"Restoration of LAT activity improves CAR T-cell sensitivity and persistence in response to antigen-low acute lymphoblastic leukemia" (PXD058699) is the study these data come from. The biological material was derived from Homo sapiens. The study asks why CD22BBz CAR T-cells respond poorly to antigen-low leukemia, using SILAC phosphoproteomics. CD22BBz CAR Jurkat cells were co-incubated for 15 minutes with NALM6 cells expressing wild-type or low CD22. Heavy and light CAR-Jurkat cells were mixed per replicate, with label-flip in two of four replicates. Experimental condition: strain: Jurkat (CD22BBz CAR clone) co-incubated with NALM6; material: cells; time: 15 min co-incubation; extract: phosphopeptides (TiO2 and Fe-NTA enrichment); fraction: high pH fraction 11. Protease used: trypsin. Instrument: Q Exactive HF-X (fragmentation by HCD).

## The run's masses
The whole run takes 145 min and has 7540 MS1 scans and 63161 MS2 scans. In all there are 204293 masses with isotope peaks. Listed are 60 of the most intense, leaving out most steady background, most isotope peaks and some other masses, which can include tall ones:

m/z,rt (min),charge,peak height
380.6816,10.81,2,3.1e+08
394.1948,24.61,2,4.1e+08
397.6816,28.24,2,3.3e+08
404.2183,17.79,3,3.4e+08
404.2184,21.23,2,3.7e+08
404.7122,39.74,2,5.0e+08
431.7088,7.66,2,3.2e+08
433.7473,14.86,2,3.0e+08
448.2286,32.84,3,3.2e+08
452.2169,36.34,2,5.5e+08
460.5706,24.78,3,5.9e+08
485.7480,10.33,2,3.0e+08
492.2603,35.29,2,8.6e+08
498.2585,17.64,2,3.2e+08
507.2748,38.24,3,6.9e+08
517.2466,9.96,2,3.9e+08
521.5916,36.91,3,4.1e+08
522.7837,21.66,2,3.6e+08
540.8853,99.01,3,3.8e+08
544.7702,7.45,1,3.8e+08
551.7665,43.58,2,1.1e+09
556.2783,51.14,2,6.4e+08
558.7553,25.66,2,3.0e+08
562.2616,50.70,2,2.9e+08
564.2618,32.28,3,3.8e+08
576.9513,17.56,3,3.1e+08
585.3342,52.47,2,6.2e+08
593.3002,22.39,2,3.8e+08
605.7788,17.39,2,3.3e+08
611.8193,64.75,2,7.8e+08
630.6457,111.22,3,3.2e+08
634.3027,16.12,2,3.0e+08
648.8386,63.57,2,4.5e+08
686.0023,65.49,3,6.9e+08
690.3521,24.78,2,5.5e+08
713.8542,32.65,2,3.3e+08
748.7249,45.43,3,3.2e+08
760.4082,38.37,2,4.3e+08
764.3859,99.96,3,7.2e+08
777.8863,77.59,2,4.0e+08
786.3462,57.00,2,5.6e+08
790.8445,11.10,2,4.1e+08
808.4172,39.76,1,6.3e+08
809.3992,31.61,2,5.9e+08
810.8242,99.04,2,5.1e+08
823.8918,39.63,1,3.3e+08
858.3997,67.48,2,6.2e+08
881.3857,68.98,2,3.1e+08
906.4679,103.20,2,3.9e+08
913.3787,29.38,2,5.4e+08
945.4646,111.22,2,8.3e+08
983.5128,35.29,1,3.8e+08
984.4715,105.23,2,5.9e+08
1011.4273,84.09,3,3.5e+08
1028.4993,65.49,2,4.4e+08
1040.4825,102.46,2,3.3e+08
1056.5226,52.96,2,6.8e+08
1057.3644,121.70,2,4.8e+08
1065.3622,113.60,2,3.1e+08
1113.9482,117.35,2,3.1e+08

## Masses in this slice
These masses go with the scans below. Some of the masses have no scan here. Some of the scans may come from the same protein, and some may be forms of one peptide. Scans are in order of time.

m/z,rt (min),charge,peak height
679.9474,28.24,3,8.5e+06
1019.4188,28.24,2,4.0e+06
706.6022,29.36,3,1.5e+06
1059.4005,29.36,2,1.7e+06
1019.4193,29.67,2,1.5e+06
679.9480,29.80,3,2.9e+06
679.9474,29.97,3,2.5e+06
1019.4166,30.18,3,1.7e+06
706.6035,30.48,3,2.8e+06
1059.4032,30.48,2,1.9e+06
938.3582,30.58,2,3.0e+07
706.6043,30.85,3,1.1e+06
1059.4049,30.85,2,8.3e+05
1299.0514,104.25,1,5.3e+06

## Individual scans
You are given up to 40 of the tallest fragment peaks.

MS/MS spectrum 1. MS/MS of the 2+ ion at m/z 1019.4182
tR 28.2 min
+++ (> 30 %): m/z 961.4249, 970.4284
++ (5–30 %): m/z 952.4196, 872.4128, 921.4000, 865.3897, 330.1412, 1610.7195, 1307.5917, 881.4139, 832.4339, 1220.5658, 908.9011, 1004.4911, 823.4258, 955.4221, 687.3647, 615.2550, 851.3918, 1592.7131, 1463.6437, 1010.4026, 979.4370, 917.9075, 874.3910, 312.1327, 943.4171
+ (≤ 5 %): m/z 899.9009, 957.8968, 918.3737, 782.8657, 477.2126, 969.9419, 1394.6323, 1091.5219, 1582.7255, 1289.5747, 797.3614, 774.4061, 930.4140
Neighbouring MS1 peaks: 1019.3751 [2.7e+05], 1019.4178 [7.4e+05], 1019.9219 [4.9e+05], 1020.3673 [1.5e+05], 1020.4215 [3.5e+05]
Peptide: R(+6.02)GGHSSVSTESESSS(+79.97)FHSS (fairly confident, 85%); alternatively R(+6.02)GGHSSVSTESESS(+79.97)SFHSS (doubtful, 5%)
The site of the modification is ambiguous.
From: C-X-C chemokine receptor type 4 (CXCR4, P61073)
Fragment annotation (top candidate): 312.1327 [y3-H2O] | 330.1412 [y3] | 477.2126 [y4] | 687.3647 [b7] | 774.4061 [b8] | 874.3910 [b17-H3PO4(2+)] | 917.9075 [b18-H3PO4(2+)] | 957.8968 [b18-H2O(2+)] | 970.4284 [parent-H3PO4(2+)] | 1004.4911 [b10] | 1010.4026 [parent-H2O(2+)] | 1091.5219 [b11] | 1220.5658 [b12] | 1289.5747 [b13-H2O] | 1307.5917 [b13] | 1394.6323 [b14] | 1463.6437 [b15-H3PO4] | 1610.7195 [b16-H3PO4]

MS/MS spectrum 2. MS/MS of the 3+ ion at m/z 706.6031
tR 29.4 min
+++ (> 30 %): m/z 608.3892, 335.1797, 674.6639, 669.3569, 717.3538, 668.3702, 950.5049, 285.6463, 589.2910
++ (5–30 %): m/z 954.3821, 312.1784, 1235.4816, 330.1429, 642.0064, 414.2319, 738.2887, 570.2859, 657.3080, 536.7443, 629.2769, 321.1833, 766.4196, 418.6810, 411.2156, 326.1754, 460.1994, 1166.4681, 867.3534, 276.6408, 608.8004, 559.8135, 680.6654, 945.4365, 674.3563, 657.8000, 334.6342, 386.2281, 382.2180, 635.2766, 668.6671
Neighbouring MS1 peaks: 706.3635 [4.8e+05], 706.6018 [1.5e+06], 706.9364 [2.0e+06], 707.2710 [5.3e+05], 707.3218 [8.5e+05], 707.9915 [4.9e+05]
Peptide: R(+6.02)GGHSS(+79.97)VS(+79.97)TESESSSFHSS (tentative, 55%); alternatively R(+6.02)GGHS(+79.97)SVS(+79.97)TESESSSFHSS (doubtful, 20%); alternatively R(+6.02)GGHSS(+79.97)VST(+79.97)ESESSSFHSS (doubtful, 5%)
The site of the modification is ambiguous.
From: C-X-C chemokine receptor type 4 (CXCR4, P61073), if the peptide is right
Fragment annotation (top candidate): 285.6463 [b6-H3PO4(2+)] | 330.1429 [y3] | 334.6342 [b6(2+)] | 335.1797 [b7-H3PO4(2+)] | 414.2319 [b4] | 418.6810 [b8-H3PO4(2+)] | 570.2859 [b6-H3PO4] | 669.3569 [b7-H3PO4] | 867.3534 [y8] | 954.3821 [y9] | 1166.4681 [y11-H2O]

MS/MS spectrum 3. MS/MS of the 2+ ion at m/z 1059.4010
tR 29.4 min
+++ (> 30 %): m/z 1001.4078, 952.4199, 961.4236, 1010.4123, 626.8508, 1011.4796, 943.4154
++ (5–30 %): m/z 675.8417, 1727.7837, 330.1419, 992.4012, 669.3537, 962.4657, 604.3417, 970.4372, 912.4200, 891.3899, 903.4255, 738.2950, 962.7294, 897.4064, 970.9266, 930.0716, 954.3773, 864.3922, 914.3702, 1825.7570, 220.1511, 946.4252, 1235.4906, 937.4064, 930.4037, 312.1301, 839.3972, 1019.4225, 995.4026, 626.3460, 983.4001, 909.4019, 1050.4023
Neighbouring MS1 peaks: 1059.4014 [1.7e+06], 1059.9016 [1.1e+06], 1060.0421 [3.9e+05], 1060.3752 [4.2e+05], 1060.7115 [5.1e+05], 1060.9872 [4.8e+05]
Peptide: R(+6.02)GGHS(+79.97)SVS(+79.97)TESESSSFHSS (doubtful, 25%); alternatively R(+6.02)GGHSS(+79.97)VS(+79.97)TESESSSFHSS (doubtful, 20%); alternatively R(+6.02)GGHSS(+79.97)VST(+79.97)ESESSSFHSS (doubtful, 15%); alternatively R(+6.02)GGHS(+79.97)SVST(+79.97)ESESSSFHSS (doubtful, 15%)
The site of the modification is ambiguous.
From: C-X-C chemokine receptor type 4 (CXCR4, P61073), if the peptide is right
Fragment annotation (top candidate): 220.1511 [b2] | 312.1301 [y3-H2O] | 330.1419 [y3] | 669.3537 [b7-H3PO4] | 738.2950 [y7] | 914.3702 [b17-H3PO4(2+)] | 937.4064 [b9-H3PO4] | 954.3773 [y9] | 1010.4123 [parent-H3PO4(2+)] | 1050.4023 [parent-H2O(2+)]

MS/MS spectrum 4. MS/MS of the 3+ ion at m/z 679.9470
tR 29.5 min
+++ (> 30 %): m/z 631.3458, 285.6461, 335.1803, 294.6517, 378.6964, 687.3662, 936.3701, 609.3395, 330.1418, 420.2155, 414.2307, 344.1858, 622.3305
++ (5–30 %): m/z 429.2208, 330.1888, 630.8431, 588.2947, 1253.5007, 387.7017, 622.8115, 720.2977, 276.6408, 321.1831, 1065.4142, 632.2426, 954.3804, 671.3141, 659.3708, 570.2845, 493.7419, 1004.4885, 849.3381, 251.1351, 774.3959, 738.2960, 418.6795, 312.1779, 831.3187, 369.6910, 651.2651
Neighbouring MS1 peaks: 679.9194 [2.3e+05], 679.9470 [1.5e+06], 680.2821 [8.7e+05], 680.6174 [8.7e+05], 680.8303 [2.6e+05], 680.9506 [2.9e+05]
The same neutral mass as scan 1, at another charge. A modification may sit on another residue here, which would move the fragments between the two sites. Shared peaks include that scan's b7, b8 and y3.
Peptide: R(+6.02)GGHSSVST(+79.97)ESESSSFHSS (tentative, 55%); alternatively R(+6.02)GGHSSVSTESES(+79.97)SSFHSS (doubtful, 20%); alternatively R(+6.02)GGHSSVSTESESS(+79.97)SFHSS (doubtful, 5%); alternatively R(+6.02)GGHSSVS(+79.97)TESESSSFHSS (doubtful, 5%)
The site of the modification is ambiguous.
From: C-X-C chemokine receptor type 4 (CXCR4, P61073)
Fragment annotation (top candidate): 251.1351 [b5(2+)] | 285.6461 [b6-H2O(2+)] | 294.6517 [b6(2+)] | 330.1418 [y3] | 335.1803 [b7-H2O(2+)] | 344.1858 [b7(2+)] | 378.6964 [b8-H2O(2+)] | 387.7017 [b8(2+)] | 414.2307 [b4] | 429.2208 [b9-H3PO4(2+)] | 493.7419 [b10-H3PO4(2+)] | 570.2845 [b6-H2O] | 588.2947 [b6] | 659.3708 [a7] | 687.3662 [b7] | 720.2977 [y7-H2O] | 774.3959 [b8] | 849.3381 [y8-H2O] | 936.3701 [y9-H2O] | 954.3804 [y9] | 1065.4142 [y10-H2O] | 1253.5007 [y12-H3PO4]

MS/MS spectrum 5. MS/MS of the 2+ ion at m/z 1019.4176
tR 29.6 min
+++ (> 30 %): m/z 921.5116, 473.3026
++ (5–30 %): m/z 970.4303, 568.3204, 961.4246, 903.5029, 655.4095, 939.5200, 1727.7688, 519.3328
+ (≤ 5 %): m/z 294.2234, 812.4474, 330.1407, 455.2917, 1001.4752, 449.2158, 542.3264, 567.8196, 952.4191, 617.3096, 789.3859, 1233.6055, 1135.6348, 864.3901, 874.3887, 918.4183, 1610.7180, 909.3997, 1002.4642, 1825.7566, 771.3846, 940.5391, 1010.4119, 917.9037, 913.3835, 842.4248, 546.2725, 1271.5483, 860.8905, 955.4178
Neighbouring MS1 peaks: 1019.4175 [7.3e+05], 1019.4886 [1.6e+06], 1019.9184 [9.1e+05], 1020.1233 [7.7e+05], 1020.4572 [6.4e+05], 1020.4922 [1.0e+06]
Peptide: R(+6.02)GGHSS(+79.97)VSTESESSSFHSS (doubtful, 15%); alternatively R(+6.02)GGHS(+79.97)SVSTESESSSFHSS (doubtful, 10%); alternatively R(+6.02)GGHSSVS(+79.97)TESESSSFHSS (doubtful, 10%); alternatively R(+6.02)GGHSSVST(+79.97)ESESSSFHSS (doubtful, 5%)
The site of the modification is ambiguous.
From: C-X-C chemokine receptor type 4 (CXCR4, P61073), if the peptide is right
Fragment annotation (top candidate): 330.1407 [y3] | 874.3887 [b17-H3PO4(2+)] | 917.9037 [b18-H3PO4(2+)] | 955.4178 [b9] | 970.4303 [parent-H3PO4(2+)] | 1010.4119 [parent-H2O(2+)] | 1610.7180 [b16-H3PO4]

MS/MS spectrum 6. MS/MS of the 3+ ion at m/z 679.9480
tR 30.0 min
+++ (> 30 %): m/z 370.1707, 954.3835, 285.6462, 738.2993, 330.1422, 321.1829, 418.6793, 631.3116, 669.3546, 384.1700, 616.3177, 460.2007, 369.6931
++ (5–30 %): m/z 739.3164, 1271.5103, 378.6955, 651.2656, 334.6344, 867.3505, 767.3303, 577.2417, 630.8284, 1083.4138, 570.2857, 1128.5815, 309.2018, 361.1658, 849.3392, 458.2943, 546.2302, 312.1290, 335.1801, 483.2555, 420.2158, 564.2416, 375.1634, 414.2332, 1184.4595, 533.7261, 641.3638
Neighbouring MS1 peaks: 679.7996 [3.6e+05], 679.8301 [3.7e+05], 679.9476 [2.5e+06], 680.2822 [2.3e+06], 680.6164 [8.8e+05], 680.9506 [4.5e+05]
Peptide: R(+6.02)GGHS(+79.97)SVSTESESSSFHSS (leaning, 80%); alternatively R(+6.02)GGHSS(+79.97)VSTESESSSFHSS (doubtful, 20%)
The site of the modification is ambiguous.
From: C-X-C chemokine receptor type 4 (CXCR4, P61073)
Fragment annotation (top candidate): 285.6462 [b6-H3PO4(2+)] | 312.1290 [y3-H2O] | 330.1422 [y3] | 334.6344 [b6(2+)] | 335.1801 [b7-H3PO4(2+)] | 375.1634 [b7-H2O(2+)] | 378.6955 [b8-H3PO4(2+)] | 384.1700 [b7(2+)] | 414.2332 [b4] | 418.6793 [b8-H2O(2+)] | 483.2555 [b5-H3PO4] | 533.7261 [b10-H2O(2+)] | 546.2302 [y5-H2O] | 564.2416 [y5] | 570.2857 [b6-H3PO4] | 577.2417 [b11-H2O(2+)] | 651.2656 [y6] | 669.3546 [b7-H3PO4] | 738.2993 [y7] | 767.3303 [b7] | 849.3392 [y8-H2O] | 867.3505 [y8] | 954.3835 [y9] | 1083.4138 [y10] | 1184.4595 [y11] | 1271.5103 [y12]

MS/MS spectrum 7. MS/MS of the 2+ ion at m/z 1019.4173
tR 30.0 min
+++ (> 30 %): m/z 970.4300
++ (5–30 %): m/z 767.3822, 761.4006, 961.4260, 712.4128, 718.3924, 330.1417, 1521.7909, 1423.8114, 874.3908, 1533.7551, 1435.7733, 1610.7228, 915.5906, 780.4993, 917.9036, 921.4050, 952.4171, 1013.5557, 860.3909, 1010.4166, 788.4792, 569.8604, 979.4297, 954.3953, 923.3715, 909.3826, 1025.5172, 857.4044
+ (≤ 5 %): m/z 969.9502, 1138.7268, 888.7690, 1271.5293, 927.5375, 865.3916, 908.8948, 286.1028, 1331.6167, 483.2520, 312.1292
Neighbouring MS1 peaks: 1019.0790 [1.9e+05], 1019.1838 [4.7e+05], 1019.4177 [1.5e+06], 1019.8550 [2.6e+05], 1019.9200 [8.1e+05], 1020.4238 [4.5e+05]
Peptide: R(+6.02)GGHS(+79.97)SVSTESESSSFHSS (doubtful, 30%); alternatively R(+6.02)GGHSSVS(+79.97)TESESSSFHSS (doubtful, 20%); alternatively R(+6.02)GGHSS(+79.97)VSTESESSSFHSS (doubtful, 15%); alternatively R(+6.02)GGHSSVST(+79.97)ESESSSFHSS (doubtful, 10%)
The site of the modification is ambiguous.
From: C-X-C chemokine receptor type 4 (CXCR4, P61073), if the peptide is right
Fragment annotation (top candidate): 312.1292 [y3-H2O] | 330.1417 [y3] | 483.2520 [b5-H3PO4] | 874.3908 [b17-H3PO4(2+)] | 917.9036 [b18-H3PO4(2+)] | 923.3715 [b17(2+)] | 954.3953 [y9] | 970.4300 [parent-H3PO4(2+)] | 1010.4166 [parent-H2O(2+)] | 1610.7228 [b16-H3PO4]

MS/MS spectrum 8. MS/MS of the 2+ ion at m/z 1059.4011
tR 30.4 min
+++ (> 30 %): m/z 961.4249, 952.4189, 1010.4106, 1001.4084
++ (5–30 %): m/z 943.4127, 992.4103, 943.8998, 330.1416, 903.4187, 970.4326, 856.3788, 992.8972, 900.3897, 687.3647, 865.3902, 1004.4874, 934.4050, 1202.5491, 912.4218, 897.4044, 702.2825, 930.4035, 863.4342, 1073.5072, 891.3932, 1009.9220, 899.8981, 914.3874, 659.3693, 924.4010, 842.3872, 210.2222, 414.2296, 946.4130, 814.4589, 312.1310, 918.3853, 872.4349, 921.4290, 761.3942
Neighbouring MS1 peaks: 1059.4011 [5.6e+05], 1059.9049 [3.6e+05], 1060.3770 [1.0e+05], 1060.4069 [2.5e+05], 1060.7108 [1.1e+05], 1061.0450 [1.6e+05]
Peptide: R(+6.02)GGHSSVSTES(+79.97)ESS(+79.97)SFHSS (doubtful, 20%); alternatively R(+6.02)GGHSSVSTES(+79.97)ES(+79.97)SSFHSS (doubtful, 20%); alternatively R(+6.02)GGHSSVSTES(+79.97)ESSS(+79.97)FHSS (doubtful, 15%); alternatively R(+6.02)GGHSSVSTESES(+79.97)S(+79.97)SFHSS (doubtful, 10%)
The site of the modification is ambiguous.
From: C-X-C chemokine receptor type 4 (CXCR4, P61073), if the peptide is right
Fragment annotation (top candidate): 312.1310 [y3-H2O] | 330.1416 [y3] | 414.2296 [b4] | 659.3693 [a7] | 687.3647 [b7] | 914.3874 [b17-H3PO4(2+)] | 1004.4874 [b10] | 1010.4106 [parent-H3PO4(2+)] | 1073.5072 [b11-H3PO4] | 1202.5491 [b12-H3PO4]

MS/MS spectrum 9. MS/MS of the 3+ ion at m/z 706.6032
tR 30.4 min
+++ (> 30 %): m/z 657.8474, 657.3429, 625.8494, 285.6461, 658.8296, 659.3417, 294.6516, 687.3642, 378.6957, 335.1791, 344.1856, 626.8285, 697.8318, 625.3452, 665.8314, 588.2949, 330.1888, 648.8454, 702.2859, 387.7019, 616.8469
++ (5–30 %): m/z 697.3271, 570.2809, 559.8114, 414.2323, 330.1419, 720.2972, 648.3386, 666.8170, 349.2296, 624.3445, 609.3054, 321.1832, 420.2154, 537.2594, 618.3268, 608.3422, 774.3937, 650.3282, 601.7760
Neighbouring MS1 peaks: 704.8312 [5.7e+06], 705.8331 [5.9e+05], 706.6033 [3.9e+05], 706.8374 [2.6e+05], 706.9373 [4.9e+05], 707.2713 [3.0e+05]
Peptide: R(+6.02)GGHSSVSTES(+79.97)ESS(+79.97)SFHSS (doubtful, 30%); alternatively R(+6.02)GGHSSVSTES(+79.97)ESSS(+79.97)FHSS (doubtful, 25%); alternatively R(+6.02)GGHSSVSTES(+79.97)ES(+79.97)SSFHSS (doubtful, 20%)
The site of the modification is ambiguous.
From: C-X-C chemokine receptor type 4 (CXCR4, P61073), if the peptide is right
Fragment annotation (top candidate): 285.6461 [b6-H2O(2+)] | 294.6516 [b6(2+)] | 330.1419 [y3] | 335.1791 [b7-H2O(2+)] | 344.1856 [b7(2+)] | 378.6957 [b8-H2O(2+)] | 387.7019 [b8(2+)] | 414.2323 [b4] | 537.2594 [b11-H3PO4(2+)] | 570.2809 [b6-H2O] | 588.2949 [b6] | 601.7760 [b12-H3PO4(2+)] | 687.3642 [b7] | 720.2972 [y7-H3PO4] | 774.3937 [b8]

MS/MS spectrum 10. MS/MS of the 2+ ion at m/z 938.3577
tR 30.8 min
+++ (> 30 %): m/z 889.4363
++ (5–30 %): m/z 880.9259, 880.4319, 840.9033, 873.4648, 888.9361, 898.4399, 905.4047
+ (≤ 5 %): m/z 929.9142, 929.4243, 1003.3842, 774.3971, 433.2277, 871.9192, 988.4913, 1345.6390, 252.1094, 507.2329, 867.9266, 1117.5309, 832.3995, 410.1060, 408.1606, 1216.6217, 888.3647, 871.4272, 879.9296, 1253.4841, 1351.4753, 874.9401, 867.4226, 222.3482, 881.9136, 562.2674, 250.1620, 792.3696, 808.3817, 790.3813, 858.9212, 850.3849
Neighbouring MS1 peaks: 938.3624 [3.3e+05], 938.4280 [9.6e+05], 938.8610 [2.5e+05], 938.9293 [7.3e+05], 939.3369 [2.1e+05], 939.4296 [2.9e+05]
Peptide: GGHSSVSTESESSSFHS(+79.97)S (doubtful, 35%); alternatively GGHSSVSTESESSSFHSS(+79.97) (doubtful, 20%)
The site of the modification is ambiguous.
From: C-X-C chemokine receptor type 4 (CXCR4, P61073), if the peptide is right
Fragment annotation (top candidate): 252.1094 [b3] | 408.1606 [b5-H2O] | 410.1060 [y3] | 507.2329 [b6-H2O] | 1253.4841 [y12-H3PO4] | 1351.4753 [y12]

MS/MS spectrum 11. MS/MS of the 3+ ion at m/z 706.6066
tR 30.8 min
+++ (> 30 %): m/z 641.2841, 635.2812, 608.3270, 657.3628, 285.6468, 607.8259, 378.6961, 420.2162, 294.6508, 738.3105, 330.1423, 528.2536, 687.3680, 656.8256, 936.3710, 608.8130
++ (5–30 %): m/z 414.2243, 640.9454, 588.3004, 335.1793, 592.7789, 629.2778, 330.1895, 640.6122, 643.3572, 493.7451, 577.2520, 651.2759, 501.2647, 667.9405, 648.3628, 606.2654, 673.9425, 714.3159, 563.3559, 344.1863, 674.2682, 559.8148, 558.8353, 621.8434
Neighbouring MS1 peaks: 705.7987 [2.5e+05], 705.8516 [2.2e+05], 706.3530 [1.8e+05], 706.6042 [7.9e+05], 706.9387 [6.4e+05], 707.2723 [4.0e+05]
Peptide: R(+6.02)GGHSSVS(+79.97)TES(+79.97)ESSSFHSS (leaning, 80%); alternatively R(+6.02)GGHSSVST(+79.97)ES(+79.97)ESSSFHSS (doubtful, 5%)
The site of the modification is ambiguous.
From: C-X-C chemokine receptor type 4 (CXCR4, P61073)
Fragment annotation (top candidate): 285.6468 [b6-H2O(2+)] | 294.6508 [b6(2+)] | 330.1423 [y3] | 335.1793 [b7-H2O(2+)] | 344.1863 [b7(2+)] | 378.6961 [b8-H3PO4(2+)] | 493.7451 [b10-H3PO4(2+)] | 501.2647 [b5] | 588.3004 [b6] | 651.2759 [y6] | 673.9425 [parent-H3PO4(3+)] | 687.3680 [b7] | 738.3105 [y7] | 936.3710 [y9-H3PO4]

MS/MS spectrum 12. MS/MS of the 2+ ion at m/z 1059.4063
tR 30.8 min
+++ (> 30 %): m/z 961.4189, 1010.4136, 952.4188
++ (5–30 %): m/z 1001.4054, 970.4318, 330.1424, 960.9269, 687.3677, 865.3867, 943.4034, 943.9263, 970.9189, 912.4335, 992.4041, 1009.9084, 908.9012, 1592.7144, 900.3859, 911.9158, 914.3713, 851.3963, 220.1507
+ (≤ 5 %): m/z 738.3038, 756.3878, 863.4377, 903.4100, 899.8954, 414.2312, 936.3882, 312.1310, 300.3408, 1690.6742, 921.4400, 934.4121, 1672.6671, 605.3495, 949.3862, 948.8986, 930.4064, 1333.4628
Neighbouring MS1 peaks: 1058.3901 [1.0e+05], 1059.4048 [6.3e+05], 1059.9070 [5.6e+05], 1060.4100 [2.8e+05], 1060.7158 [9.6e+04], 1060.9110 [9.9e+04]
Peptide: R(+6.02)GGHSSVS(+79.97)TES(+79.97)ESSSFHSS (tentative, 50%); alternatively R(+6.02)GGHSSVS(+79.97)T(+79.97)ESESSSFHSS (doubtful, 10%); alternatively R(+6.02)GGHSSVST(+79.97)ES(+79.97)ESSSFHSS (doubtful, 10%)
The site of the modification is ambiguous.
From: C-X-C chemokine receptor type 4 (CXCR4, P61073), if the peptide is right
Fragment annotation (top candidate): 220.1507 [b2] | 312.1310 [y3-H2O] | 330.1424 [y3] | 414.2312 [b4] | 687.3677 [b7] | 738.3038 [y7] | 756.3878 [b8-H3PO4] | 914.3713 [b17-H3PO4(2+)] | 1010.4136 [parent-H3PO4(2+)] | 1333.4628 [y12-H3PO4] | 1690.6742 [b16-H3PO4]

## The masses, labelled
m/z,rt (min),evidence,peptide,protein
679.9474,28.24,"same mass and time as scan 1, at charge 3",R(+6.02)GGHSSVSTESESSS(+79.97)FHSS (site uncertain),CXCR4
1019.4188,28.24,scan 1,R(+6.02)GGHSSVSTESESSS(+79.97)FHSS (site uncertain),CXCR4
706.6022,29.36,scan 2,R(+6.02)GGHSS(+79.97)VS(+79.97)TESESSSFHSS (uncertain),"CXCR4, if the peptide is right"
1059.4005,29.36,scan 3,R(+6.02)GGHS(+79.97)SVS(+79.97)TESESSSFHSS (only a guess),"CXCR4, if the peptide is right"
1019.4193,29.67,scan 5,R(+6.02)GGHSS(+79.97)VSTESESSSFHSS (only a guess),"CXCR4, if the peptide is right"
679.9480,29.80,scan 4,R(+6.02)GGHSSVST(+79.97)ESESSSFHSS (site uncertain),CXCR4
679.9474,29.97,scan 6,R(+6.02)GGHS(+79.97)SVSTESESSSFHSS (site uncertain),CXCR4
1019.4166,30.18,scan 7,R(+6.02)GGHS(+79.97)SVSTESESSSFHSS (only a guess),"CXCR4, if the peptide is right"
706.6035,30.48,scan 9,R(+6.02)GGHSSVSTES(+79.97)ESS(+79.97)SFHSS (only a guess),"CXCR4, if the peptide is right"
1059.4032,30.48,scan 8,R(+6.02)GGHSSVSTES(+79.97)ESS(+79.97)SFHSS (only a guess),"CXCR4, if the peptide is right"
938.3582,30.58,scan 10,GGHSSVSTESESSSFHS(+79.97)S (only a guess),"CXCR4, if the peptide is right"
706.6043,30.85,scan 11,R(+6.02)GGHSSVS(+79.97)TES(+79.97)ESSSFHSS (site uncertain),CXCR4
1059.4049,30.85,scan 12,R(+6.02)GGHSSVS(+79.97)TES(+79.97)ESSSFHSS (uncertain),"CXCR4, if the peptide is right"
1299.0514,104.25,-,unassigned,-